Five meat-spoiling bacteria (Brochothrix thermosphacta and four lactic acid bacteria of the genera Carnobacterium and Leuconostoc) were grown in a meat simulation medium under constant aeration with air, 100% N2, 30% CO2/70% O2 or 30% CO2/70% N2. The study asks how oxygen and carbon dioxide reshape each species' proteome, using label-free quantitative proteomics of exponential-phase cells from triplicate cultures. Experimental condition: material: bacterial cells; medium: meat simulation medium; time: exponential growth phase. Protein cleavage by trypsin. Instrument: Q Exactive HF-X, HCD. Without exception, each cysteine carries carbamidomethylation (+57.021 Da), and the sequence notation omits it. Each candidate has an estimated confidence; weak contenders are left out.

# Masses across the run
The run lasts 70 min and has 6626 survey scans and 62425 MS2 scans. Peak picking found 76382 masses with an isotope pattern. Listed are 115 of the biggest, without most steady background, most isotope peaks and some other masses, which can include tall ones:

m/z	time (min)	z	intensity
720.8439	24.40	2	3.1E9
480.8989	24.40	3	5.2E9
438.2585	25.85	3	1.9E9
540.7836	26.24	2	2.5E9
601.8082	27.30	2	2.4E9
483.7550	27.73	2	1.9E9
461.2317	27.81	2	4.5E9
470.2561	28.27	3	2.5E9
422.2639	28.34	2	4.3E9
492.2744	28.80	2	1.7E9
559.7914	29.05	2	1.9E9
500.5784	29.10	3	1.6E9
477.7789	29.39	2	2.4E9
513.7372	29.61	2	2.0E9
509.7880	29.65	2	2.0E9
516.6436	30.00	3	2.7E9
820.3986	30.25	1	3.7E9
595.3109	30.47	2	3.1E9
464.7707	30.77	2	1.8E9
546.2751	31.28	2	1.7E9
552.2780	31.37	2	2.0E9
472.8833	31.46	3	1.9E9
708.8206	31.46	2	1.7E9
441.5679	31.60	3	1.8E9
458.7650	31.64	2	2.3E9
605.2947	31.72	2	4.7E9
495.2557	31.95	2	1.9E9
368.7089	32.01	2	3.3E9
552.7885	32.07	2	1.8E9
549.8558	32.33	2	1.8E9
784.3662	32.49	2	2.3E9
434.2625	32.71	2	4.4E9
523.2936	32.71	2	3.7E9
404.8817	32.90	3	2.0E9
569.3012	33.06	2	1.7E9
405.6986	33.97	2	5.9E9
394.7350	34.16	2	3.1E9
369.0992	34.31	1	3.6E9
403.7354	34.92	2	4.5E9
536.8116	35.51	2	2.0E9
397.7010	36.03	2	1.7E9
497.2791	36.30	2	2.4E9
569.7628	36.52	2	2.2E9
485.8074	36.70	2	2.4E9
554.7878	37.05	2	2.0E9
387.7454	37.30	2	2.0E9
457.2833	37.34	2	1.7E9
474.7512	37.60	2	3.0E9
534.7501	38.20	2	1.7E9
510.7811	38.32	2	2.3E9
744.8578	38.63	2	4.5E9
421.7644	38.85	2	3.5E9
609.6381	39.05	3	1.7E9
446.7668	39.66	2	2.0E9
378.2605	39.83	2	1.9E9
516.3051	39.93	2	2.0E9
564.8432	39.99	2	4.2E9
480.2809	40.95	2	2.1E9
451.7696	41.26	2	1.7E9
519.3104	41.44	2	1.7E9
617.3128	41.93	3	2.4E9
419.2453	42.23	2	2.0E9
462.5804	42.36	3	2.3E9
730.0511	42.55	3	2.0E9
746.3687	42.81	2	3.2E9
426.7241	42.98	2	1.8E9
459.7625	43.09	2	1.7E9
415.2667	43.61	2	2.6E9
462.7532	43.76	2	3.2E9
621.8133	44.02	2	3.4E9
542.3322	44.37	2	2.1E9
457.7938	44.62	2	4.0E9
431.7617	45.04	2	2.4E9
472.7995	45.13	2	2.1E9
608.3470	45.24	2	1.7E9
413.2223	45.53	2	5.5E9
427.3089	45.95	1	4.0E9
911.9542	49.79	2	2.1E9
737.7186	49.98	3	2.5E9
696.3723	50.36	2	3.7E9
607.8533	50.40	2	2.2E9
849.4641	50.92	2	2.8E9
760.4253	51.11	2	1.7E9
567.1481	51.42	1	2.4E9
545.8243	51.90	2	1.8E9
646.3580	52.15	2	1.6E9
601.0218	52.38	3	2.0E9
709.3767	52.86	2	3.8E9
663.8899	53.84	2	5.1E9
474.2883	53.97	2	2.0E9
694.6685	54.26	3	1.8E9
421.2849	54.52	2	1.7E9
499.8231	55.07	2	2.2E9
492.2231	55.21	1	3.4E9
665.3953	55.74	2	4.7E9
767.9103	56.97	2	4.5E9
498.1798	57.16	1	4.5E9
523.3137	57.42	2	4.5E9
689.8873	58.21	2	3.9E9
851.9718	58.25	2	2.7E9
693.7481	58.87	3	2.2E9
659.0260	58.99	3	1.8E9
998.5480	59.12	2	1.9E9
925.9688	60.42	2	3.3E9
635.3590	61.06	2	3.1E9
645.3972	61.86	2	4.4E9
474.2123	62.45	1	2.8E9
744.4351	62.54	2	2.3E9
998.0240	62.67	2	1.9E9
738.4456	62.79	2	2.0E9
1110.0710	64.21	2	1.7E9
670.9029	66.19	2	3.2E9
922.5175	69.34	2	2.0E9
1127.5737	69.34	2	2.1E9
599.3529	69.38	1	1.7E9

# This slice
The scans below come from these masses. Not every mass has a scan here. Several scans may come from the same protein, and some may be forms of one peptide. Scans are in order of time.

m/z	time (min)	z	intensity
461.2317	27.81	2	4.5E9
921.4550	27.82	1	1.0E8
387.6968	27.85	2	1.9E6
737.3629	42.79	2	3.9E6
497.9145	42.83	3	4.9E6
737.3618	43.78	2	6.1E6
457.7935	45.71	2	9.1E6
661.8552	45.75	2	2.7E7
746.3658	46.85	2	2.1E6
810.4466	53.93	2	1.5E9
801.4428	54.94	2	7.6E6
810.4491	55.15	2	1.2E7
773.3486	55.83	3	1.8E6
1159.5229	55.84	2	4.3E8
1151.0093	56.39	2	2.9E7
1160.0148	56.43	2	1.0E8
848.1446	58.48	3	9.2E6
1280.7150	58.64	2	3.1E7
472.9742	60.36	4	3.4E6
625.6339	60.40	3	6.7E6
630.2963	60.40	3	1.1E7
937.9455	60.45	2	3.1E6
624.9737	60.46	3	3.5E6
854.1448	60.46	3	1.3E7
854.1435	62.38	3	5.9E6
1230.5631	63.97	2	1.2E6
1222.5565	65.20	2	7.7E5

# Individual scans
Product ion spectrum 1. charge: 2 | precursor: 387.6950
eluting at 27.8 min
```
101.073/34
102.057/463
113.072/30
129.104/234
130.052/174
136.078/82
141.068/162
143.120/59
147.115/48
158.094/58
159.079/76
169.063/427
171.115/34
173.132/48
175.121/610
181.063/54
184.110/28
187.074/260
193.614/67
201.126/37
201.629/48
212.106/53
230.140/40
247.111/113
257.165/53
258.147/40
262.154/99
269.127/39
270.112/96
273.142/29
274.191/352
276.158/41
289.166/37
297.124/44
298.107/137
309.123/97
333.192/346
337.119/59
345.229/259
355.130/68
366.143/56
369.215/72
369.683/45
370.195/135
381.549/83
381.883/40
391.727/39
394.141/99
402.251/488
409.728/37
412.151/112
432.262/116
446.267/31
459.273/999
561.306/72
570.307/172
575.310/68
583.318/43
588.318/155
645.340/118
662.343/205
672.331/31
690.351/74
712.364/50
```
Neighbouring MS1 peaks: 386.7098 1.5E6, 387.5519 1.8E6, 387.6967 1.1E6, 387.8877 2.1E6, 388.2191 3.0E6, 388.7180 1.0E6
Peak assignments:
y1 +R: 175.12
y2 +V: 274.19
y3 +A: 345.23
y4 +G: 402.25
y4 2+: 201.63
y5 +G: 459.27
y5 2+: 230.14
y6 +E: 588.32
y7 +G: 645.34
b2 +EG: 187.07
y1-NH3: 158.09
y2-NH3: 257.17
y6-H2O: 570.31
b2-H2O: 169.06
b3-H2O: 298.11
b4-H2O: 355.13
b5-H2O: 412.15
a1: 102.06
a2: 159.08
AV-CO internal: 143.12
AV internal: 171.12
Proposed peptide: EGEGGAVR 99%
Source protein: Enolase (eno, A0AAW9JYH5)

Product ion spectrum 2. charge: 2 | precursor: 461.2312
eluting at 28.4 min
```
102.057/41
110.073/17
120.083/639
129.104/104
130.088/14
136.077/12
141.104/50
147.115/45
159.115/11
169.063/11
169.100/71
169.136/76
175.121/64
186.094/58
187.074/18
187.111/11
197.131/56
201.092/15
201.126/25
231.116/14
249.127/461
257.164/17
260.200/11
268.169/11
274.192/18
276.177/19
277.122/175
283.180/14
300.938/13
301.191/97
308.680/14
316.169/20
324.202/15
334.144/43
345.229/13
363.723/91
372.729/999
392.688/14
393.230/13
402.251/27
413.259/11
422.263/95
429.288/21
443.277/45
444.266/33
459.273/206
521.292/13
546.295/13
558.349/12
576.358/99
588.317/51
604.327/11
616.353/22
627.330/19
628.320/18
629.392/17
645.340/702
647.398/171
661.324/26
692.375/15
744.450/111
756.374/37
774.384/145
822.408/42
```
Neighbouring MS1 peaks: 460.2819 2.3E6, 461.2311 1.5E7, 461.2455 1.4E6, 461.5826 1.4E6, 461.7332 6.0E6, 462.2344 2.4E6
Compared with scan 1, the neutral mass is about 147.07 Da heavier. Recurring here: that scan's y1, y2, y3, y4, y5, y6 and y7. Shifted by that mass: scan 1's b2 to 334.14 (b3 here).
Peak assignments:
y1 +R: 175.12
y2 +V: 274.19
y3 +A: 345.23
y4 +G: 402.25
y5 +G: 459.27
y6 +E: 588.32
y7 +G: 645.34
y8 +E: 774.38
b2 +FE: 277.12
b3 +G: 334.14
y2-NH3: 257.16
y7-H2O: 627.33
y7-NH3: 628.32
y8-H2O: 756.37
a2: 249.13
EG-H2O internal: 169.06
EG internal: 187.07
E immonium: 102.06
F immonium: 120.08
Proposed peptide: FEGEGGAVR 99%
Source protein: Enolase (eno, A0AAW9JYH5)

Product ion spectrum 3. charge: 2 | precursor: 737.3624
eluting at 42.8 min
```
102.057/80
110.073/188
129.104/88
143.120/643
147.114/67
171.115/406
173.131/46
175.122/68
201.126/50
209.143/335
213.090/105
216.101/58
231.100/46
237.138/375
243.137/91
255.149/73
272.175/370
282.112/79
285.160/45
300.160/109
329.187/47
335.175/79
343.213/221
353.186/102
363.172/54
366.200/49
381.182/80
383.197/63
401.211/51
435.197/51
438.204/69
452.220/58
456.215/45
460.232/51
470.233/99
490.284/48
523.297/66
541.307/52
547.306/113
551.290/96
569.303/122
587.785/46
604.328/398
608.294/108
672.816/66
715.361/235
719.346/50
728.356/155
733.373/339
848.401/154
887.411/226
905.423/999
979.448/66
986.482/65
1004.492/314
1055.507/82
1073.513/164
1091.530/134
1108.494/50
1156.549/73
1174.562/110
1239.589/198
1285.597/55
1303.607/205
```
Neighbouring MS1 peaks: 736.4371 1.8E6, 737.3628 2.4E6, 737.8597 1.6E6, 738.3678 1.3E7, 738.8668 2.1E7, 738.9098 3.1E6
Peak assignments:
y1 +R: 175.12
y2 +P: 272.18
y3 +A: 343.21
y4 +F: 490.28
y5 +G: 547.31
y6 +G: 604.33
y7 +E: 733.37
y8 +D: 848.40
y9 +G: 905.42
y10 +V: 1004.49
y11 +S(-18.01): 1073.51
y12 +T: 1174.56
y12 2+: 587.79
y13 +E: 1303.61
b2 +GL: 171.12
b3 +E: 300.16
b4 +T: 401.21
b5 +S(-18.01): 470.23
b6 +V: 569.30
y2-NH3: 255.15
y7-H2O: 715.36
y9-H2O: 887.41
y10-H2O: 986.48
y11-H2O: 1055.51
y12-H2O: 1156.55
y13-H2O: 1285.60
b4-H2O: 383.20
b5-H2O: 452.22
b6-H2O: 551.29
a2: 143.12
a6: 541.31
p-H2O 2+: 728.36
ET-H2O internal: 213.09
ET internal: 231.10
LE internal: 243.14
E immonium: 102.06
Proposed peptide: GLETS(-18.01)VGDEGGFAPR 85%; else GLET(-18.01)SVGDEGGFAPR 5%
Too few site-determining ions to place the modification firmly.
Source protein: Enolase (eno, A0AAW9JYH5)

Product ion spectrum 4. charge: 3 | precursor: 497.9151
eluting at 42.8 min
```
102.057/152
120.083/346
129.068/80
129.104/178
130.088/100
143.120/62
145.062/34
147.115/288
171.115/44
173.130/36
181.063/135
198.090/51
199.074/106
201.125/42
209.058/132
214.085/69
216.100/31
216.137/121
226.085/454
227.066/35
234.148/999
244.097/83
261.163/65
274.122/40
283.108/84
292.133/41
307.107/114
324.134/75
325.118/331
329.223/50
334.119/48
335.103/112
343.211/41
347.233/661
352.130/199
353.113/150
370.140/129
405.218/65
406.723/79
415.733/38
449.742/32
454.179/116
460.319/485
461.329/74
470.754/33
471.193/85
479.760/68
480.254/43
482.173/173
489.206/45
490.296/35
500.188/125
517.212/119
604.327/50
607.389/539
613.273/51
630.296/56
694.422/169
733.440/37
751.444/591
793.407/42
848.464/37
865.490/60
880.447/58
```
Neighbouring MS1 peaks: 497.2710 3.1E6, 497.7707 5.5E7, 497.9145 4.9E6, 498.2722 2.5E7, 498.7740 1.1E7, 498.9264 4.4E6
Peak assignments:
y3 +APR: 343.21
y6 +GGF: 604.33
b2 +GL: 171.12
a2: 143.12
F immonium: 120.08
Proposed peptide: GLETSVGDEGGFAPR 45%; else something unlisted 55%
Source protein: Enolase (eno, A0AAW9JYH5), if the peptide is right

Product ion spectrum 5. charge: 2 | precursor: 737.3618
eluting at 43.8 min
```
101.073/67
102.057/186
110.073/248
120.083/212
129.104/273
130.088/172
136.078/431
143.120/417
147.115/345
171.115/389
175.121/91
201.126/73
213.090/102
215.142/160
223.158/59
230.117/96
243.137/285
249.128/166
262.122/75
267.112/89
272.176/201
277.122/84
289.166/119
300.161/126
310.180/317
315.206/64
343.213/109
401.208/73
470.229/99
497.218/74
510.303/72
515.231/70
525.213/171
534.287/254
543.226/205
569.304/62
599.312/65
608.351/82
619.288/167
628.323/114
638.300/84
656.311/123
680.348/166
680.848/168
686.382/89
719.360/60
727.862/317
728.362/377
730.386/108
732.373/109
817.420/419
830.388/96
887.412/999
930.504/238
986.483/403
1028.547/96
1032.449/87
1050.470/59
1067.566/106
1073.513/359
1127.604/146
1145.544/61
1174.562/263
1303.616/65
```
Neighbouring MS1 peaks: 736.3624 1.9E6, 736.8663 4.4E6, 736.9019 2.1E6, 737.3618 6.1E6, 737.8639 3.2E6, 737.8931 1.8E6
Same precursor as scan 3. A modification may sit on another residue here, which would move the fragments between the two sites. The peaks in common include scan 3's b3, b4, y1, y2, y3, y11, y12 and y13.
Peak assignments:
y1 +R: 175.12
y2 +P: 272.18
y3 +A: 343.21
y8: 830.39
y9 +G: 887.41
y10 +V: 986.48
y11 +S: 1073.51
y12 +T: 1174.56
y13 +E: 1303.62
b2 +GL: 171.12
b3 +E: 300.16
b4 +T: 401.21
b5-H2O: 470.23
b6-H2O: 569.30
a2: 143.12
p-H2O 2+: 728.36
GGF internal: 262.12
E immonium: 102.06
F immonium: 120.08
Proposed peptide: GLETSVGD(-18.01)EGGFAPR 55%; else GLETSVGDE(-18.01)GGFAPR 30%; else something unlisted 15%
Too few site-determining ions to place the modification firmly.
Source protein: Enolase (eno, A0AAW9JYH5)

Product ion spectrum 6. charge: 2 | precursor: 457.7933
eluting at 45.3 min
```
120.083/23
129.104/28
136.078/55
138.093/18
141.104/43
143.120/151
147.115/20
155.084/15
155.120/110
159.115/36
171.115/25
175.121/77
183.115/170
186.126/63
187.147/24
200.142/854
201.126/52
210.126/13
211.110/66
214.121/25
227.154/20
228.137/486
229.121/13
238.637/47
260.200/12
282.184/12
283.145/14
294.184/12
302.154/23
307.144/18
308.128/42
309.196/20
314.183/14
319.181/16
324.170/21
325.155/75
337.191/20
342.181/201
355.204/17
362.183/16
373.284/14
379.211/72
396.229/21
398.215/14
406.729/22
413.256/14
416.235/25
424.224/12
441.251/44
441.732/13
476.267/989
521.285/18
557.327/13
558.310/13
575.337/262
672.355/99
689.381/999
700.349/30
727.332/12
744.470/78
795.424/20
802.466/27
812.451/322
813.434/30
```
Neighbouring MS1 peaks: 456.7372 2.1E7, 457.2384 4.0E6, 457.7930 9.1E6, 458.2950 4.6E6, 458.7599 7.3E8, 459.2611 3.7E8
Peak assignments:
y1 +K: 147.12
y2 +I: 260.20
y3 +L: 373.28
y7: 744.47
b2 +GI: 171.12
b3 +G: 228.14
b4 +N: 342.18
y1-H2O: 129.10
b3-H2O: 210.13
b4-H2O: 324.17
b4-NH3: 325.16
a2: 143.12
a3: 200.14
Proposed peptide: GIGNSILIK 98%
Source protein: Enolase (eno, A0AAW9JYH5)

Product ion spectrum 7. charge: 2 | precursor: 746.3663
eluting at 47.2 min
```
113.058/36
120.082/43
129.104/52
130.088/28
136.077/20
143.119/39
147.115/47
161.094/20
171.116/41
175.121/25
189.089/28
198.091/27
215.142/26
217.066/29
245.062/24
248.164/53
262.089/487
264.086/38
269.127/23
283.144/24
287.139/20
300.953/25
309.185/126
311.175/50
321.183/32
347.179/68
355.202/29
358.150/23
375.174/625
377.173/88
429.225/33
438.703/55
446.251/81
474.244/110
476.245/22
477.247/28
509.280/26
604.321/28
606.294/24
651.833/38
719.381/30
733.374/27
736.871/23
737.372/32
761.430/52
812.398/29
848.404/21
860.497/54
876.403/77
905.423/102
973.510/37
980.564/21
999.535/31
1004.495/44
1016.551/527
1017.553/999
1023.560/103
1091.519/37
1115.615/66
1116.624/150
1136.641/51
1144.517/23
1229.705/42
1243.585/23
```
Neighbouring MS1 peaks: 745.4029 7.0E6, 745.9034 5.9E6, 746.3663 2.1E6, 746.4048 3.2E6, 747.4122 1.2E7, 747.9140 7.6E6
Against scan 3, this peptide measures about 18.01 Da heavier. Shared peaks include that scan's b2, y1, y7, y8, y9 and y10. Shifted by that mass: scan 3's y11 to 1091.52.
Peak assignments:
y1 +R: 175.12
y7: 733.37
y8 +D: 848.40
y9 +G: 905.42
y10 +V: 1004.50
y11 +S: 1091.52
b2 +GL: 171.12
a2: 143.12
F immonium: 120.08
Proposed peptide: GLETSVGDEGGFAPR 90%
Source protein: Enolase (eno, A0AAW9JYH5)

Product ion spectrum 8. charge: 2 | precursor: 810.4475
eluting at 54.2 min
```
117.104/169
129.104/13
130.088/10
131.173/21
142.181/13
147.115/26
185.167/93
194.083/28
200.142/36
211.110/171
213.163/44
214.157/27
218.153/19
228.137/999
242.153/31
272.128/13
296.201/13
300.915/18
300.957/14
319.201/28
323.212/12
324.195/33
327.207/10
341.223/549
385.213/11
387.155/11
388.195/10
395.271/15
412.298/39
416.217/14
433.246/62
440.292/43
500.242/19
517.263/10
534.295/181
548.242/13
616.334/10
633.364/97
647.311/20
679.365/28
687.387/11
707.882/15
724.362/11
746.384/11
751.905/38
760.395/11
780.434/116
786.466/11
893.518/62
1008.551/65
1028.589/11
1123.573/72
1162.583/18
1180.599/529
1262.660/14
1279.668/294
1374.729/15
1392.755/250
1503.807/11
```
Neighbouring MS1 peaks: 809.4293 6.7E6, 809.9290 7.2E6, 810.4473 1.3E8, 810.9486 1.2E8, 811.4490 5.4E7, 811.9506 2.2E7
Peak assignments:
y1 +K: 147.12
y2 +A: 218.15
y3 +T: 319.20
y4 +N: 433.25
y5 +T: 534.30
y6 +V: 633.36
y7 +F: 780.43
y8 +L: 893.52
y9 +D: 1008.55
y10 +D: 1123.57
y11 +G: 1180.60
y12 +V: 1279.67
y13 +L: 1392.76
b2 +VQ: 228.14
b3 +L: 341.22
b4 +V: 440.29
y1-H2O: 129.10
y1-NH3: 130.09
y4-NH3: 416.22
y5-NH3: 517.26
y6-NH3: 616.33
y11-H2O: 1162.58
y14-H2O 2+: 751.91
b2-NH3: 211.11
b3-H2O: 323.21
b3-NH3: 324.20
a2: 200.14
a4: 412.30
LV-CO internal: 185.17
LV internal: 213.16
QL-CO internal: 214.16
QL internal: 242.15
VGD internal: 272.13
LVGD internal: 385.21
VGDD internal: 387.16
Proposed peptide: VQLVGDDLFVTNTAK 99%
Source protein: Enolase (eno, A0AAW9JYH5)

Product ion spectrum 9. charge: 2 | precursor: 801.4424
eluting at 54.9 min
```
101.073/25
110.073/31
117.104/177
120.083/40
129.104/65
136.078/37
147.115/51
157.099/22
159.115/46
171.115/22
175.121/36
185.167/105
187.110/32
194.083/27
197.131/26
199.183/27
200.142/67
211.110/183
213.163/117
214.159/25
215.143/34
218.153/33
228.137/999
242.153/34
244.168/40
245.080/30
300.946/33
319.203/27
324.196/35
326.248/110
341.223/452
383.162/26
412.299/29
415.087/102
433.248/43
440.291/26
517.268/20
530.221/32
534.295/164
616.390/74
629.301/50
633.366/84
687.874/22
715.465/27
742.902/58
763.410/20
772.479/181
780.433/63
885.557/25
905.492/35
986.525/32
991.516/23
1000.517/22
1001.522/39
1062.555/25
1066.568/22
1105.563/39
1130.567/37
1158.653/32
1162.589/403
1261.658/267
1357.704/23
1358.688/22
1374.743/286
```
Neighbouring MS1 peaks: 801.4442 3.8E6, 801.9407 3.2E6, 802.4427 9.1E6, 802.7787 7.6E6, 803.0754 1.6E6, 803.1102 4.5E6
Against scan 8, the neutral mass is about 18.01 Da lighter. The peaks in common include scan 8's b4, y1, y2, y3, y4, y5, y6 and y7. Moved by the same mass: that scan's y10 to 1105.56, y11 to 1162.59, y12 to 1261.66, y13 to 1374.74.
Peak assignments:
y1 +K: 147.12
y2 +A: 218.15
y3 +T: 319.20
y4 +N: 433.25
y5 +T: 534.30
y6 +V: 633.37
y7 +F: 780.43
y10 +D(-18.01)DL: 1105.56
y11 +G: 1162.59
y12 +V: 1261.66
y13 +L: 1374.74
y13 2+: 687.87
b2 +VQ: 228.14
b3 +L: 341.22
b4 +V: 440.29
y1-H2O: 129.10
y5-NH3: 517.27
y7-NH3: 763.41
y9-NH3: 991.52
y14-H2O 2+: 742.90
b2-NH3: 211.11
b3-NH3: 324.20
a2: 200.14
a4: 412.30
VG internal: 157.10
LV-CO internal: 185.17
LV internal: 213.16
QL-CO internal: 214.16
QL internal: 242.15
GD(-18.01)DL internal: 383.16
Q immonium: 101.07
F immonium: 120.08
Proposed peptide: VQLVGD(-18.01)DLFVTNTAK 55%; else VQLVGDD(-18.01)LFVTNTAK 30%
Too few site-determining ions to place the modification firmly.
Source protein: Enolase (eno, A0AAW9JYH5)

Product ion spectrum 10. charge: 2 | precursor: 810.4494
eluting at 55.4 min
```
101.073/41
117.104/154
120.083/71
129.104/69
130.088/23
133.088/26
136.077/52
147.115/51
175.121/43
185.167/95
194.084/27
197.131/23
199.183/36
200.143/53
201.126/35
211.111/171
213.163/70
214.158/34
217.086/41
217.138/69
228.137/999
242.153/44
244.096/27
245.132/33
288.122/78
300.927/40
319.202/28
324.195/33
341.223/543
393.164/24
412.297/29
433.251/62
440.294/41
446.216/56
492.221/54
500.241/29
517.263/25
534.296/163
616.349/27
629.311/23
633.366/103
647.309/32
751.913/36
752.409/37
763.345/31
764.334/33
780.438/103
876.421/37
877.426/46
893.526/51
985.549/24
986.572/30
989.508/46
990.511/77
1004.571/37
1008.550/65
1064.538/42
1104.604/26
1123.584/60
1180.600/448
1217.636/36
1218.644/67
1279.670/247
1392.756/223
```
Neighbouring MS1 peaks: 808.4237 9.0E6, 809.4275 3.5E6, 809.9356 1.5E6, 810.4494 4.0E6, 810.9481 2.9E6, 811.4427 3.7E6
Same precursor as scan 8. Shared peaks include that scan's y6, y7, y8, y9, y10, y11, y12 and y13.
Peak assignments:
y1 +K: 147.12
y3 +TA: 319.20
y4 +N: 433.25
y5 +T: 534.30
y6 +V: 633.37
y7 +F: 780.44
y8 +L: 893.53
y9 +D: 1008.55
y10 +D: 1123.58
y11 +G: 1180.60
y12 +V: 1279.67
y13 +L: 1392.76
b2 +VQ: 228.14
b3 +L: 341.22
b4 +V: 440.29
y1-H2O: 129.10
y1-NH3: 130.09
y2-NH3: 201.13
y5-NH3: 517.26
y14-H2O 2+: 751.91
b2-NH3: 211.11
b3-NH3: 324.20
a2: 200.14
a4: 412.30
LV-CO internal: 185.17
LV internal: 213.16
QL-CO internal: 214.16
QL internal: 242.15
Q immonium: 101.07
F immonium: 120.08
y14-H2O 2+ 13C: 752.41
Proposed peptide: VQLVGDDLFVTNTAK 99%
Source protein: Enolase (eno, A0AAW9JYH5)

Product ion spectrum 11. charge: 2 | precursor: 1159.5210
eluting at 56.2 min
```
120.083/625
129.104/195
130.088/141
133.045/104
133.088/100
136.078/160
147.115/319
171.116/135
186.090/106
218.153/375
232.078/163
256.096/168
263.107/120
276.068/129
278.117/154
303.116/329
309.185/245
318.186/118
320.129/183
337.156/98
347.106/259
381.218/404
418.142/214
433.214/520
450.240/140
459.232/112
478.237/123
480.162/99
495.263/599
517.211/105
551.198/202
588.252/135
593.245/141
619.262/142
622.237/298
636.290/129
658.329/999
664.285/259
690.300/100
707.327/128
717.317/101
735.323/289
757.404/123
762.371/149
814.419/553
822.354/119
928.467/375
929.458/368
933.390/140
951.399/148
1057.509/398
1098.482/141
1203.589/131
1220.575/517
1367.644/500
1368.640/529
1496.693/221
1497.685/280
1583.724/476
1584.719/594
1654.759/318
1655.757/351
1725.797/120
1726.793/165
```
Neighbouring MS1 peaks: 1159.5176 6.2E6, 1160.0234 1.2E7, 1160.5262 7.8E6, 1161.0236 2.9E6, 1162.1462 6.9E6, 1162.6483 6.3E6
Peak assignments:
y1 +K: 147.12
y2 +A: 218.15
y3 +Y: 381.22
y4 +N: 495.26
y5 +Y: 658.33
y6 +V: 757.40
y7 +G: 814.42
y8 +N: 928.47
y9 +E: 1057.51
y10 +Y: 1220.58
y11 +F: 1367.64
y12 +E: 1496.69
y13 +S: 1583.72
y14 +A: 1654.76
y15 +A: 1725.80
b2 +LG: 171.12
b3 +F: 318.19
b4 +D: 433.21
b5 +C: 593.25
b6 +A: 664.29
b7 +A: 735.32
b8 +S: 822.35
b9 +E: 951.40
y1-H2O: 129.10
y1-NH3: 130.09
y4-NH3: 478.24
b7-H2O: 717.32
b9-H2O: 933.39
a6: 636.29
a7: 707.33
CA internal: 232.08
FD internal: 263.11
DC internal: 276.07
YN internal: 278.12
CAA internal: 303.12
GFD internal: 320.13
DCA internal: 347.11
DCAA internal: 418.14
GFDC internal: 480.16
F immonium: 120.08
C(cam) immonium: 133.05
Y immonium: 136.08
y11 13C: 1368.64
y12 13C: 1497.69
y13 13C: 1584.72
y14 13C: 1655.76
y15 13C: 1726.79
Proposed peptide: LGFDCAASEFYENGVYNYAK 99%
Source protein: Enolase (eno, A0AAW9JYH5)

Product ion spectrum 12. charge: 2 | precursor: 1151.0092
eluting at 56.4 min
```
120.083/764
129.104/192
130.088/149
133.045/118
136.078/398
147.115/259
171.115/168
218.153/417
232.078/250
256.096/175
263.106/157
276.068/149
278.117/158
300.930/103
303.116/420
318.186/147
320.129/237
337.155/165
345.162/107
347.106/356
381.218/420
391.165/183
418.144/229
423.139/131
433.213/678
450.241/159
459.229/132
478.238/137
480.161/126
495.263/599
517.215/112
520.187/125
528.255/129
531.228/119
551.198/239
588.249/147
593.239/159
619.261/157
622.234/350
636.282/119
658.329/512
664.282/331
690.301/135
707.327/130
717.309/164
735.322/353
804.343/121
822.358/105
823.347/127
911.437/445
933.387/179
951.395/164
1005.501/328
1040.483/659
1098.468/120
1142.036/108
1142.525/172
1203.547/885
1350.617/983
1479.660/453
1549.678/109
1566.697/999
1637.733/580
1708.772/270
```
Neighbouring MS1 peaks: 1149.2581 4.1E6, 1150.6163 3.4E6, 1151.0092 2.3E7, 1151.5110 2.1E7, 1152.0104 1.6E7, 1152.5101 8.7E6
Compared with scan 11, the neutral mass is about 17.02 Da lighter. The peaks in common include scan 11's b7, b8, b9, y1, y2, y3, y4 and y5. Moved by the same mass: scan 11's y8 to 911.44, y9 to 1040.48, y10 to 1203.55, y11 to 1350.62, y12 to 1479.66.
Peak assignments:
y1 +K: 147.12
y2 +A: 218.15
y3 +Y: 381.22
y4 +N: 495.26
y5 +Y: 658.33
y8 +N(-17.03)GV: 911.44
y9 +E: 1040.48
y10 +Y: 1203.55
y11 +F: 1350.62
y12 +E: 1479.66
y13 +S: 1566.70
y14 +A: 1637.73
y15 +A: 1708.77
b2 +LG: 171.12
b3 +F: 318.19
b4 +D: 433.21
b6 +CA: 664.28
b7 +A: 735.32
b8 +S: 822.36
b9 +E: 951.40
b10 +F: 1098.47
y1-H2O: 129.10
y1-NH3: 130.09
y4-NH3: 478.24
y13-NH3: 1549.68
b7-H2O: 717.31
b8-H2O: 804.34
b9-H2O: 933.39
a7: 707.33
CA internal: 232.08
FD internal: 263.11
DC internal: 276.07
YN internal: 278.12
CAA internal: 303.12
GFD internal: 320.13
DCA internal: 347.11
DCAA internal: 418.14
FDC internal: 423.14
GFDC internal: 480.16
F immonium: 120.08
C(cam) immonium: 133.05
Y immonium: 136.08
Proposed peptide: LGFDCAASEFYEN(-17.03)GVYNYAK 70%; else something unlisted 30%
Source protein: Enolase (eno, A0AAW9JYH5), if the peptide is right

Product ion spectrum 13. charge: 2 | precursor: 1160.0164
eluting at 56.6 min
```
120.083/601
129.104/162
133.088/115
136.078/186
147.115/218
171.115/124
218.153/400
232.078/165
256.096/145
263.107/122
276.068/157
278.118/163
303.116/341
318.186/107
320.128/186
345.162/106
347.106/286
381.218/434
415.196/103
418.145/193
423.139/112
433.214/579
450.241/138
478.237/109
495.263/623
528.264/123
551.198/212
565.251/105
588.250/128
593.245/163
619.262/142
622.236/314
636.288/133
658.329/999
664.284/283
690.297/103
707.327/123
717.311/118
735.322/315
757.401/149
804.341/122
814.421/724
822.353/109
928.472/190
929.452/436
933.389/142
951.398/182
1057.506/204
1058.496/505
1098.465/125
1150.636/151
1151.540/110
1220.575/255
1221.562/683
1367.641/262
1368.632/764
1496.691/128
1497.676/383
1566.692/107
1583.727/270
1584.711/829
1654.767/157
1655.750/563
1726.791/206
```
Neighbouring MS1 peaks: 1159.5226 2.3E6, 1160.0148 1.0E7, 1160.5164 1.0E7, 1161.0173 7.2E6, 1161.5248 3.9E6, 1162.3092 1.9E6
Compared with scan 11, this peptide measures about 0.99 Da heavier. Shared peaks include that scan's b9, y1, y2, y3, y4, y5, y6 and y7. Shifted by that mass: scan 11's y8 to 929.45, y9 to 1058.50, y10 to 1221.56, y11 to 1368.63, y12 to 1497.68.
Peak assignments:
y1 +K: 147.12
y2 +A: 218.15
y3 +Y: 381.22
y4 +N: 495.26
y5 +Y: 658.33
y6 +V: 757.40
y7 +G: 814.42
y8 +N(+0.98): 929.45
y9 +E: 1058.50
y10 +Y: 1221.56
y11 +F: 1368.63
y12 +E: 1497.68
y13 +S: 1584.71
y14 +A: 1655.75
y15 +A: 1726.79
b2 +LG: 171.12
b3 +F: 318.19
b4 +D: 433.21
b5 +C: 593.25
b6 +A: 664.28
b7 +A: 735.32
b8 +S: 822.35
b9 +E: 951.40
b10 +F: 1098.47
y1-H2O: 129.10
y4-NH3: 478.24
y13-H2O: 1566.69
b7-H2O: 717.31
b8-H2O: 804.34
b9-H2O: 933.39
a5: 565.25
a6: 636.29
a7: 707.33
CA internal: 232.08
FD internal: 263.11
DC internal: 276.07
YN internal: 278.12
CAA internal: 303.12
GFD internal: 320.13
DCA internal: 347.11
DCAA internal: 418.15
FDC internal: 423.14
F immonium: 120.08
Y immonium: 136.08
Proposed peptide: LGFDCAASEFYEN(+0.98)GVYNYAK 98%
Source protein: Enolase (eno, A0AAW9JYH5)

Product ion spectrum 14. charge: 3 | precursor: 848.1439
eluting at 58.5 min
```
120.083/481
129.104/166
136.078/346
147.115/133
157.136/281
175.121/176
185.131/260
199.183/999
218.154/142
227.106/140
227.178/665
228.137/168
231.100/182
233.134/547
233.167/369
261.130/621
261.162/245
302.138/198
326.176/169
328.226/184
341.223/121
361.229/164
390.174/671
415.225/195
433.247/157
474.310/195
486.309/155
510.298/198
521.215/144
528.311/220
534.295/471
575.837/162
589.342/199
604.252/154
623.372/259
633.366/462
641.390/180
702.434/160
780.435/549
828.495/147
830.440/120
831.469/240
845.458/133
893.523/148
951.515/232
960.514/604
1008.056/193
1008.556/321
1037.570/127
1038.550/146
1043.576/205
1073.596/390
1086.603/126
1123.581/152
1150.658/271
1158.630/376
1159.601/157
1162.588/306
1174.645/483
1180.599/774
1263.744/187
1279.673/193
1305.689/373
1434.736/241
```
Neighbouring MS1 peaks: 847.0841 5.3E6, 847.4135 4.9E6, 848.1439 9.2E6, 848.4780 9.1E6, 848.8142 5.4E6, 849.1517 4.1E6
Against scan 10, this peptide measures about 922.53 Da heavier. Recurring here: scan 10's y5, y6, y7, y8, y9, y10, y11 and y12. Moved by the same mass: that scan's b2 to 1150.66 (b11 here), b3 to 1263.74 (b12 here).
Peak assignments:
y1 +K: 147.12
y2 +A: 218.15
y4 +NT: 433.25
y5 +T: 534.30
y6 +V: 633.37
y7 +F: 780.44
y8 +L: 893.52
y9 +D: 1008.56
y10 +D: 1123.58
y11 +G: 1180.60
y12 +V: 1279.67
y18 2+: 951.52
y19 2+ +L: 1008.06
y20 2+ +A: 1043.58
y22 2+ +TE: 1158.63
b2 +LL: 227.18
b3 +T: 328.23
b5 +EA: 528.31
b6 +L: 641.39
b11: 1150.66
b11 2+: 575.84
b12 +L: 1263.74
y1-H2O: 129.10
y11-H2O: 1162.59
b5-H2O: 510.30
b12-H2O 2+: 623.37
a2: 199.18
AL-CO internal: 157.14
AL internal: 185.13
VQ internal: 228.14
TE internal: 231.10
LF-CO internal: 233.17
LF internal: 261.16
TEA internal: 302.14
VQL internal: 341.22
LTEA internal: 415.23
F immonium: 120.08
Proposed peptide: LLTEALGD(-18.01)KVQLVGDDLFVTNTAK 85%; else something unlisted 15%
Source protein: Enolase (eno, A0AAW9JYH5)

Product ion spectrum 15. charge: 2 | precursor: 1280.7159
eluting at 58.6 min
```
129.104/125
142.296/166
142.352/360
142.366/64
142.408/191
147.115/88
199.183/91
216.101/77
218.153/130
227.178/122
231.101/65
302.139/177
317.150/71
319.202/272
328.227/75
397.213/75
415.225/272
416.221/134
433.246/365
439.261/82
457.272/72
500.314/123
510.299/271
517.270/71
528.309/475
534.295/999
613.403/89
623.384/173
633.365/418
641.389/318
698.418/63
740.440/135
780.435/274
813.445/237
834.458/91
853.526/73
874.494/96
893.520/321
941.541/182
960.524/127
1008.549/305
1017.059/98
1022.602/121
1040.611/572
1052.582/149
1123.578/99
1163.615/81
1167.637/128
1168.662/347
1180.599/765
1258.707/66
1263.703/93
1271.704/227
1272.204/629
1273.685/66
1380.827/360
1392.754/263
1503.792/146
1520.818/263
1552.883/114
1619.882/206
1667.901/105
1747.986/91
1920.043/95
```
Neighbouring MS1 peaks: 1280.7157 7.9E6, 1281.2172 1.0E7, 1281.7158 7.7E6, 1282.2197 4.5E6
Against scan 14, this peptide measures about 18.01 Da heavier. Recurring here: scan 14's y4, y5, y6, y7, y8, y9, y10 and y11. Moved by the same mass, divided by the ion's charge: that scan's b11 to 1168.66, y18 2+ to 960.52, y19 2+ to 1017.06, y20 2+ to 1052.58, y22 2+ to 1167.64.
Peak assignments:
y1 +K: 147.12
y2 +A: 218.15
y3 +T: 319.20
y4 +N: 433.25
y5 +T: 534.30
y6 +V: 633.37
y7 +F: 780.44
y8 +L: 893.52
y9 +D: 1008.55
y10 +D: 1123.58
y11 +G: 1180.60
y13 +LV: 1392.75
y14 +Q: 1520.82
y15 +V: 1619.88
y16 +K: 1747.99
y16 2+: 874.49
y18 +GD: 1920.04
y18 2+: 960.52
y19 2+ +L: 1017.06
y20 2+ +A: 1052.58
y22 2+ +TE: 1167.64
b2 +LL: 227.18
b3 +T: 328.23
b4 +E: 457.27
b5 +A: 528.31
b6 +L: 641.39
b7 +G: 698.42
b8 +D: 813.45
b9 +K: 941.54
b10 +V: 1040.61
b11 +Q: 1168.66
b13 +LV: 1380.83
b15 +GD: 1552.88
b16 +D: 1667.90
b16 2+: 834.46
y1-H2O: 129.10
y4-NH3: 416.22
y5-NH3: 517.27
y14-NH3: 1503.79
b4-H2O: 439.26
b5-H2O: 510.30
b6-H2O: 623.38
b10-H2O: 1022.60
a2: 199.18
a5: 500.31
a6: 613.40
p-H2O 2+: 1271.70
p-NH3 2+: 1272.20
TN internal: 216.10
TE internal: 231.10
TEA internal: 302.14
TNT internal: 317.15
LTEA internal: 415.23
Proposed peptide: LLTEALGDKVQLVGDDLFVTNTAK 99%
Source protein: Enolase (eno, A0AAW9JYH5)

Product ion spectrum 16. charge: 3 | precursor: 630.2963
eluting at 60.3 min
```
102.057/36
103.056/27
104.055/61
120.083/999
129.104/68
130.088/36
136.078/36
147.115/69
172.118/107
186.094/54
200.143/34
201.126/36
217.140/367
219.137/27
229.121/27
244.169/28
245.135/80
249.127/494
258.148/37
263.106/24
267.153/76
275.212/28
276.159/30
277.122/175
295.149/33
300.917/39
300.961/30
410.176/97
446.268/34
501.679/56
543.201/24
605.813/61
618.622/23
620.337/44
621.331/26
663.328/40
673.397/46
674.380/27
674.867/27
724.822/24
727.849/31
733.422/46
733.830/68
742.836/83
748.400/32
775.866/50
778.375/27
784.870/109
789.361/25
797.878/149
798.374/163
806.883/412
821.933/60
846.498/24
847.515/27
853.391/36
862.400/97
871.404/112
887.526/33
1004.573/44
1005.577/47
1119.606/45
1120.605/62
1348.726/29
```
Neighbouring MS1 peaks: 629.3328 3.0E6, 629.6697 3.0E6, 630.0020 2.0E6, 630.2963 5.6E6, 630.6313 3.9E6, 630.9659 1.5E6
Peak assignments:
y1 +K: 147.12
y2 +E: 276.16
y4 +AV: 446.27
y6 +VQ: 673.40
y8 +TI: 887.53
y11 2+ +AVD(+37.95): 605.81
y12 2+ +D: 663.33
y13 2+ +E: 727.85
y14 2+ +T: 778.38
y15 2+ +G: 806.88
y16 2+ +E: 871.40
b2 +FE: 277.12
y1-H2O: 129.10
y1-NH3: 130.09
y2-H2O: 258.15
y15-H2O 2+: 797.88
y15-NH3 2+: 798.37
y16-H2O 2+: 862.40
a2: 249.13
VE-CO internal: 201.13
VE internal: 229.12
E immonium: 102.06
F immonium: 120.08
Proposed peptide: FEGTEDAVDTIVQAVEK and a calcium ion in place of two protons (+37.947 Da), position not fixed by the fragments 90%
Source protein: Enolase (eno, A0AAW9JYH5)

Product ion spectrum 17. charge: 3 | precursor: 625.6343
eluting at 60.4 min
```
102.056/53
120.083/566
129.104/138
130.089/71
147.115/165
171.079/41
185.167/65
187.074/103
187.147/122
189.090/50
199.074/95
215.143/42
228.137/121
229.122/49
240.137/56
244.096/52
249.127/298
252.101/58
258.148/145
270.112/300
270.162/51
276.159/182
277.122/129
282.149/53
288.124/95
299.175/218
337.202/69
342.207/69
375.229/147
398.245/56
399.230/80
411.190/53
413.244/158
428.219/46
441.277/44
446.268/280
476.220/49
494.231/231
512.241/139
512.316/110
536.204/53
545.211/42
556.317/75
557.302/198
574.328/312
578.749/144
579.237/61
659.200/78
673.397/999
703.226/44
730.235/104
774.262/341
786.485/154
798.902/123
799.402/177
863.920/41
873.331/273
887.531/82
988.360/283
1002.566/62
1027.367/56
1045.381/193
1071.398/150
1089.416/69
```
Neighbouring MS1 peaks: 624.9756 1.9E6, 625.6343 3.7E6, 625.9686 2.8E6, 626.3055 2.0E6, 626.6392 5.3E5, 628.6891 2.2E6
Compared with scan 16, this peptide measures about 13.99 Da lighter. Shared peaks include that scan's b2, y1, y2, y4, y6 and y8.
Peak assignments:
y1 +K: 147.12
y2 +E: 276.16
y3 +V: 375.23
y4 +A: 446.27
y5 +Q: 574.33
y6 +V: 673.40
y6 2+: 337.20
y7 +I: 786.49
y8 +T: 887.53
y9 +D: 1002.57
b2 +FE: 277.12
b6: 703.23
b7 +A: 774.26
b8 +V: 873.33
b9 +D: 988.36
b10 +T: 1089.42
y1-H2O: 129.10
y1-NH3: 130.09
y2-H2O: 258.15
y5-H2O: 556.32
y5-NH3: 557.30
b10-H2O: 1071.40
a2: 249.13
EG internal: 187.07
TI-CO internal: 187.15
TI internal: 215.14
VQ internal: 228.14
VE internal: 229.12
EGT-H2O internal: 270.11
EGT internal: 288.12
VQA internal: 299.18
VQAV internal: 398.25
QAVE internal: 428.22
E immonium: 102.06
F immonium: 120.08
Proposed peptide: FEGTEDAVDTIVQAVEK and an aluminium ion in place of three protons (+23.958 Da), position not fixed by the fragments 90%
Source protein: Enolase (eno, A0AAW9JYH5)

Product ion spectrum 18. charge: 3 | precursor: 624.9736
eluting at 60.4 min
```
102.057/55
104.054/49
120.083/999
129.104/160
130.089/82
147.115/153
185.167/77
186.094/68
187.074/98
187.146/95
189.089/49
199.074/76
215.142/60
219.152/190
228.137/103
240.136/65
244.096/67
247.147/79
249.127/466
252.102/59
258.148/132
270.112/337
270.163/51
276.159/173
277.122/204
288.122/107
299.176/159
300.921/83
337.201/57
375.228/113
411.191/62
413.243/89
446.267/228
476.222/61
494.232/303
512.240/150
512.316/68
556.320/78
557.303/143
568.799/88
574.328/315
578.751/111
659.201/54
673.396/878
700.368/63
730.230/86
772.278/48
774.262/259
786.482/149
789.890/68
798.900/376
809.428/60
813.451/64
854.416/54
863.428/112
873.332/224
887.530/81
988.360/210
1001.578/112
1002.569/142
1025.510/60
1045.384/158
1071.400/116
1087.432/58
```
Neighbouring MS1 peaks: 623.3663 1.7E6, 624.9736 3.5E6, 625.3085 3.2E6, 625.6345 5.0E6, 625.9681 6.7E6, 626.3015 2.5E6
Against scan 17, the neutral mass is about 1.98 Da lighter. Shared peaks include scan 17's y2, y3, y4, y5, y6, y6 2+, y7 and y8. Moved by the same mass: scan 17's b10 to 1087.43.
Peak assignments:
y1 +K: 147.12
y2 +E: 276.16
y3 +V: 375.23
y4 +A: 446.27
y5 +Q: 574.33
y6 +V: 673.40
y6 2+: 337.20
y7 +I: 786.48
y8 +T: 887.53
y15 2+: 798.90
y16 2+ +E: 863.43
b2 +FE: 277.12
b10: 1087.43
y1-H2O: 129.10
y1-NH3: 130.09
y2-H2O: 258.15
y5-H2O: 556.32
y5-NH3: 557.30
y15-H2O 2+: 789.89
y16-H2O 2+: 854.42
a2: 249.13
EG internal: 187.07
TI-CO internal: 187.15
TI internal: 215.14
VQ internal: 228.14
EGT-H2O internal: 270.11
EGT internal: 288.12
VQA internal: 299.18
E immonium: 102.06
F immonium: 120.08
Proposed peptide: FEGTEDAVDTIVQAVEK + a sodium ion in place of a proton (+21.982 Da) (site open) 90%
Source protein: Enolase (eno, A0AAW9JYH5)

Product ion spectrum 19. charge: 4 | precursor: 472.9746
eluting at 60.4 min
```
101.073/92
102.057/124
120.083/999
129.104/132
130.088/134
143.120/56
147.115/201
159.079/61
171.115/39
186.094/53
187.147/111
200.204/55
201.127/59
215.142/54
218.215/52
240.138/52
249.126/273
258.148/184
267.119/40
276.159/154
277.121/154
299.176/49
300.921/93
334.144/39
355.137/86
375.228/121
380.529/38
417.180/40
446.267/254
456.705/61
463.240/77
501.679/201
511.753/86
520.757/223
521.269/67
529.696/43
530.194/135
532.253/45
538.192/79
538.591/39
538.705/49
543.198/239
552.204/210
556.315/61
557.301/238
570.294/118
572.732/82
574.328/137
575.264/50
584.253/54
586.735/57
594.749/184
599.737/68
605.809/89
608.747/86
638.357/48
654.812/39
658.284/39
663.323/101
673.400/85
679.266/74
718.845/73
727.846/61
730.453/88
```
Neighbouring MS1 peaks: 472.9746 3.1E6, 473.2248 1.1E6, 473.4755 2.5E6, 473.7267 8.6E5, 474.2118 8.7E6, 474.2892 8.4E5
Same neutral mass as scan 16, in a different charge state and at about the same time. Shared peaks include scan 16's b2, y1, y2, y4, y6, y11 2+, y12 2+ and y13 2+.
Peak assignments:
y1 +K: 147.12
y2 +E: 276.16
y3 +V: 375.23
y4 +A: 446.27
y5 +Q: 574.33
y6 +V: 673.40
y9 2+ +D(+37.95)TI: 520.76
y10 2+ +V: 570.29
y11 2+ +A: 605.81
y12 2+ +D: 663.32
y13 2+ +E: 727.85
b2 +FE: 277.12
b3 +G: 334.14
b6 +TED: 679.27
y1-H2O: 129.10
y1-NH3: 130.09
y2-H2O: 258.15
y5-H2O: 556.32
y5-NH3: 557.30
y9-H2O 2+: 511.75
y12-NH3 2+: 654.81
y13-H2O 2+: 718.85
b4-H2O: 417.18
a2: 249.13
AV-CO internal: 143.12
GT internal: 159.08
AV internal: 171.12
TI-CO internal: 187.15
TI internal: 215.14
VQA internal: 299.18
Q immonium: 101.07
E immonium: 102.06
F immonium: 120.08
Proposed peptide: FEGTEDAVDTIVQAVEK + a calcium ion in place of two protons (+37.947 Da) (site open) 90%
Source protein: Enolase (eno, A0AAW9JYH5)

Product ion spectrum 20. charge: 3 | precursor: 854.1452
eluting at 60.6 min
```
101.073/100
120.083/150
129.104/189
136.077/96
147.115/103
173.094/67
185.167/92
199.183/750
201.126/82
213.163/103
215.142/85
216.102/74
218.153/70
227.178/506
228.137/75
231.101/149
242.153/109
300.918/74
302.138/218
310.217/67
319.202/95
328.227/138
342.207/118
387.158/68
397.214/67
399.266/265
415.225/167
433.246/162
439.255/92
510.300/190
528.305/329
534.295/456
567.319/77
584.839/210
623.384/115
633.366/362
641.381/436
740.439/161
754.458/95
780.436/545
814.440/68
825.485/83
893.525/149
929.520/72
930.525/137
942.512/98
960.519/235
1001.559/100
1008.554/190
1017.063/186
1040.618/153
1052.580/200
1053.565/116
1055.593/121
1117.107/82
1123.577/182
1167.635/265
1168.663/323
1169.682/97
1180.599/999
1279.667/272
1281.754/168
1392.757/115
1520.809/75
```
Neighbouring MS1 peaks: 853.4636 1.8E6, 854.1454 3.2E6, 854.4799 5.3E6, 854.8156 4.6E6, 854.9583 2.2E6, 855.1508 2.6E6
The same neutral mass as scan 15, at another charge, but 2 min later. Recurring here: that scan's y10, y11, y13, y14, y18 2+, y19 2+, y20 2+ and y22 2+.
Peak assignments:
y1 +K: 147.12
y2 +A: 218.15
y3 +T: 319.20
y4 +N: 433.25
y5 +T: 534.30
y6 +V: 633.37
y7 +F: 780.44
y8 +L: 893.53
y9 +D: 1008.55
y10 +D: 1123.58
y11 +G: 1180.60
y12 +V: 1279.67
y13 +L: 1392.76
y14 +Q: 1520.81
y18 2+: 960.52
y19 2+ +L: 1017.06
y20 2+ +A: 1052.58
y21 2+ +E: 1117.11
y22 2+ +T: 1167.64
b2 +LL: 227.18
b3 +T: 328.23
b5 +EA: 528.31
b10: 1040.62
b11 +Q: 1168.66
b11 2+: 584.84
b12 +L: 1281.75
b12 2+: 641.38
y1-H2O: 129.10
y2-NH3: 201.13
b3-H2O: 310.22
b4-H2O: 439.26
b5-H2O: 510.30
b6-H2O: 623.38
b20-H2O 2+: 1055.59
a2: 199.18
TA internal: 173.09
LV-CO internal: 185.17
LV internal: 213.16
LT internal: 215.14
TN internal: 216.10
VQ internal: 228.14
TE internal: 231.10
QL internal: 242.15
TEA internal: 302.14
VGDD internal: 387.16
LTEA internal: 415.23
Q immonium: 101.07
F immonium: 120.08
Proposed peptide: LLTEALGDKVQLVGDDLFVTNTAK 99%
Source protein: Enolase (eno, A0AAW9JYH5)

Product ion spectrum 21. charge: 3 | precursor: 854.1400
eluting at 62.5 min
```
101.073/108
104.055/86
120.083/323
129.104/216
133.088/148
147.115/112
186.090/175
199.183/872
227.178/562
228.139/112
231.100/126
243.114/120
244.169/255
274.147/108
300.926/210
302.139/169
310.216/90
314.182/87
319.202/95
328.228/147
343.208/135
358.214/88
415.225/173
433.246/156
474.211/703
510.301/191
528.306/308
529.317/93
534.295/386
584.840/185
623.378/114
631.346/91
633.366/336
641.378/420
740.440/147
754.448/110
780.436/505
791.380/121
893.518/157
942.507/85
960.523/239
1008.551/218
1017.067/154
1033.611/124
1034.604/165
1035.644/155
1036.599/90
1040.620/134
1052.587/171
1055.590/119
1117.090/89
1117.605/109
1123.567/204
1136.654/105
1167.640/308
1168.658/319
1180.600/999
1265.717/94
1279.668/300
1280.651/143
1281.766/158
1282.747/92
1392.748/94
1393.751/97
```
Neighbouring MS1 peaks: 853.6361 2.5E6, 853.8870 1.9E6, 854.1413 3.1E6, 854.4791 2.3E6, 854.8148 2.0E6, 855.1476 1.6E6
The same precursor as scan 20, but 2 min later. Recurring here: that scan's y11, y12, y13, y18 2+, y19 2+, y20 2+, y21 2+ and y22 2+.
Peak assignments:
y1 +K: 147.12
y3 +TA: 319.20
y4 +N: 433.25
y5 +T: 534.30
y6 +V: 633.37
y7 +F: 780.44
y8 +L: 893.52
y9 +D: 1008.55
y10 +D: 1123.57
y11 +G: 1180.60
y12 +V: 1279.67
y13 +L: 1392.75
y18 2+: 960.52
y19 2+ +L: 1017.07
y20 2+ +A: 1052.59
y21 2+ +E: 1117.09
y22 2+ +T: 1167.64
b2 +LL: 227.18
b3 +T: 328.23
b5 +EA: 528.31
b10: 1040.62
b11 +Q: 1168.66
b11 2+: 584.84
b12 +L: 1281.77
b12 2+: 641.38
y1-H2O: 129.10
b3-H2O: 310.22
b5-H2O: 510.30
b6-H2O: 623.38
b20-H2O 2+: 1055.59
a2: 199.18
VQ internal: 228.14
TE internal: 231.10
TEA internal: 302.14
LTEA internal: 415.23
Q immonium: 101.07
F immonium: 120.08
y13 13C: 1393.75
Proposed peptide: LLTEALGDKVQLVGDDLFVTNTAK 90%
Source protein: Enolase (eno, A0AAW9JYH5)

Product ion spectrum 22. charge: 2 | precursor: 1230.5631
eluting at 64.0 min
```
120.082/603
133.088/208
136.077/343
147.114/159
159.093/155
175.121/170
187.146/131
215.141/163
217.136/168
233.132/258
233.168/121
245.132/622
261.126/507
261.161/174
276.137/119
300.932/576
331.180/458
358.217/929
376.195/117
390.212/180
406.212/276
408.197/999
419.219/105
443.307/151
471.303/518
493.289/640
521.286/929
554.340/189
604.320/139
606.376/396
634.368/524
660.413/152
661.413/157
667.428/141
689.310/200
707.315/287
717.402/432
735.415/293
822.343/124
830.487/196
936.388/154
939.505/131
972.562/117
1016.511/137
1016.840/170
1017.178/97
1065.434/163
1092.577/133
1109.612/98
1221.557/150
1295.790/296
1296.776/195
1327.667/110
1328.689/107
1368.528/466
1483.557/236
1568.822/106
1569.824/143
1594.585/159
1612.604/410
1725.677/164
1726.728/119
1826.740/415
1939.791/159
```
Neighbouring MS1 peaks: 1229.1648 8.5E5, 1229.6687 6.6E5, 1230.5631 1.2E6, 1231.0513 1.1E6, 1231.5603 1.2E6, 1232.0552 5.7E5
Peak assignments:
y1 +K: 147.11
y3 +GW(+15.99): 406.21
y5 +WD: 707.32
y6 +D: 822.34
y7 +N: 936.39
y8 +E: 1065.43
y11 +GMD: 1368.53
y12 +D: 1483.56
y13 +E: 1612.60
y14 +I: 1725.68
y15 +T: 1826.74
y16 +I: 1939.79
b2 +YP: 261.13
b3 +F: 408.20
b4 +I: 521.29
b5 +I: 634.37
b6 +T: 735.42
b9 +IED: 1092.58
y2-H2O: 331.18
y5-H2O: 689.31
y13-H2O: 1594.59
b6-H2O: 717.40
b7-H2O: 830.49
a2: 233.13
a4: 493.29
p-H2O 2+: 1221.56
IT-CO internal: 187.15
IT internal: 215.14
PF-CO internal: 217.14
FI-CO internal: 233.17
PF internal: 245.13
FI internal: 261.16
PFI internal: 358.22
PFII internal: 471.30
F immonium: 120.08
Y immonium: 136.08
W immonium: 159.09
Proposed peptide: YPFIITIEDGMDENDWDGW(+15.99)K 75%; else YPFIITIEDGMDENDW(+15.99)DGWK 15%
Too few site-determining ions to place the modification firmly.
Source protein: Enolase (eno, A0AAW9JYH5)

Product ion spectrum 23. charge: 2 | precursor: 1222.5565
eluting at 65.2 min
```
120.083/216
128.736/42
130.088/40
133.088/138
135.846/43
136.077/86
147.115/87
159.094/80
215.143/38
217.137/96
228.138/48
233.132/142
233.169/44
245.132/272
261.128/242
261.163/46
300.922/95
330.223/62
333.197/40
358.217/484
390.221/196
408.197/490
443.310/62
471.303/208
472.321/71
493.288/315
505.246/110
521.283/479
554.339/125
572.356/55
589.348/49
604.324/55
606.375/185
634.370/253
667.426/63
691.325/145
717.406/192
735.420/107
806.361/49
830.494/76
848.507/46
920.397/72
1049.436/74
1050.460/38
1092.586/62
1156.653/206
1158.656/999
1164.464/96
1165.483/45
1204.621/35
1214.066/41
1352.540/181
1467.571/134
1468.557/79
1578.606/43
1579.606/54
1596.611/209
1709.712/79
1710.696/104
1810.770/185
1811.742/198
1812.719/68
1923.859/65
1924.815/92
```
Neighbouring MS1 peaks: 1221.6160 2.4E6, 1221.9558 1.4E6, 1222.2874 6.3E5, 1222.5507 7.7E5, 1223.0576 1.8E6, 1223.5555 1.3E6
Peak assignments:
y1 +K: 147.12
y2 +W: 333.20
y3 +G: 390.22
y4 +D: 505.25
y5 +W: 691.33
y6 +D: 806.36
y7 +N: 920.40
y8 +E: 1049.44
y9 +D: 1164.46
y11 +GM: 1352.54
y12 +D: 1467.57
y13 +E: 1596.61
y14 +I: 1709.71
y15 +T: 1810.77
y16 +I: 1923.86
b2 +YP: 261.13
b3 +F: 408.20
b4 +I: 521.28
b5 +I: 634.37
b6 +T: 735.42
b7 +I: 848.51
b9 +ED: 1092.59
y1-NH3: 130.09
y13-H2O: 1578.61
y13-NH3: 1579.61
b6-H2O: 717.41
b7-H2O: 830.49
a2: 233.13
a4: 493.29
a5: 606.38
IT internal: 215.14
PF-CO internal: 217.14
FI-CO internal: 233.17
PF internal: 245.13
FI internal: 261.16
PFI internal: 358.22
PFII internal: 471.30
PFIIT internal: 572.36
F immonium: 120.08
Y immonium: 136.08
W immonium: 159.09
Proposed peptide: YPFIITIEDGMDENDWDGWK 99%
Source protein: Enolase (eno, A0AAW9JYH5)

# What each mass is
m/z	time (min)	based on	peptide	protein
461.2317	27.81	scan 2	FEGEGGAVR	eno
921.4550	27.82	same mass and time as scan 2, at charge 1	FEGEGGAVR	eno
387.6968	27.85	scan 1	EGEGGAVR	eno
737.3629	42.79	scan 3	GLETS(-18.01)VGDEGGFAPR (site uncertain)	eno
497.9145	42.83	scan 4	GLETSVGDEGGFAPR (only a guess)	eno, if the peptide is right
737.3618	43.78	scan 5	GLETSVGD(-18.01)EGGFAPR (site uncertain)	eno
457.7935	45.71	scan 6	GIGNSILIK	eno
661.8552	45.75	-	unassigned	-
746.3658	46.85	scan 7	GLETSVGDEGGFAPR	eno
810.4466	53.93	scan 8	VQLVGDDLFVTNTAK	eno
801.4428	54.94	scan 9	VQLVGD(-18.01)DLFVTNTAK (site uncertain)	eno
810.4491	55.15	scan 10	VQLVGDDLFVTNTAK	eno
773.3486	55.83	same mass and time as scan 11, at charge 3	LGFDCAASEFYENGVYNYAK	eno
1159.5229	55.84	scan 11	LGFDCAASEFYENGVYNYAK	eno
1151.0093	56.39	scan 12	LGFDCAASEFYEN(-17.03)GVYNYAK (uncertain)	eno, if the peptide is right
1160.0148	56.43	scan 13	LGFDCAASEFYEN(+0.98)GVYNYAK	eno
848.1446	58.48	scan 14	LLTEALGD(-18.01)KVQLVGDDLFVTNTAK	eno
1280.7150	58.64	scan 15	LLTEALGDKVQLVGDDLFVTNTAK	eno
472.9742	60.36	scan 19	FEGTEDAVDTIVQAVEK with a calcium ion in place of two protons (+37.947 Da) (unlocalised)	eno
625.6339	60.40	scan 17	FEGTEDAVDTIVQAVEK plus an aluminium ion in place of three protons (+23.958 Da), site not determined	eno
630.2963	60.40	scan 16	FEGTEDAVDTIVQAVEK plus a calcium ion in place of two protons (+37.947 Da), site not determined	eno
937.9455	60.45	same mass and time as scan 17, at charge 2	FEGTEDAVDTIVQAVEK and an aluminium ion in place of three protons (+23.958 Da), position not fixed by the fragments	eno
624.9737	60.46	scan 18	FEGTEDAVDTIVQAVEK, carrying a sodium ion in place of a proton (+21.982 Da) at an undetermined site	eno
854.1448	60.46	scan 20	LLTEALGDKVQLVGDDLFVTNTAK	eno
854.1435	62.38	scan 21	LLTEALGDKVQLVGDDLFVTNTAK	eno
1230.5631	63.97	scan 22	YPFIITIEDGMDENDWDGW(+15.99)K (site uncertain)	eno
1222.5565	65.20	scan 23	YPFIITIEDGMDENDWDGWK	eno

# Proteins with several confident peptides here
- Scans 1, 2, 3, 5, 6, 7, 8, 9, 10, 11, 13, 14, 15, 16, 17, 18, 19, 20, 21, 22 and 23: 9 peptides of Enolase (eno, A0AAW9JYH5). These scans cover residues 197-228, 239-267, 283-326 and 334-342 of its 434 residues. Scans 4 and 12 may belong here too.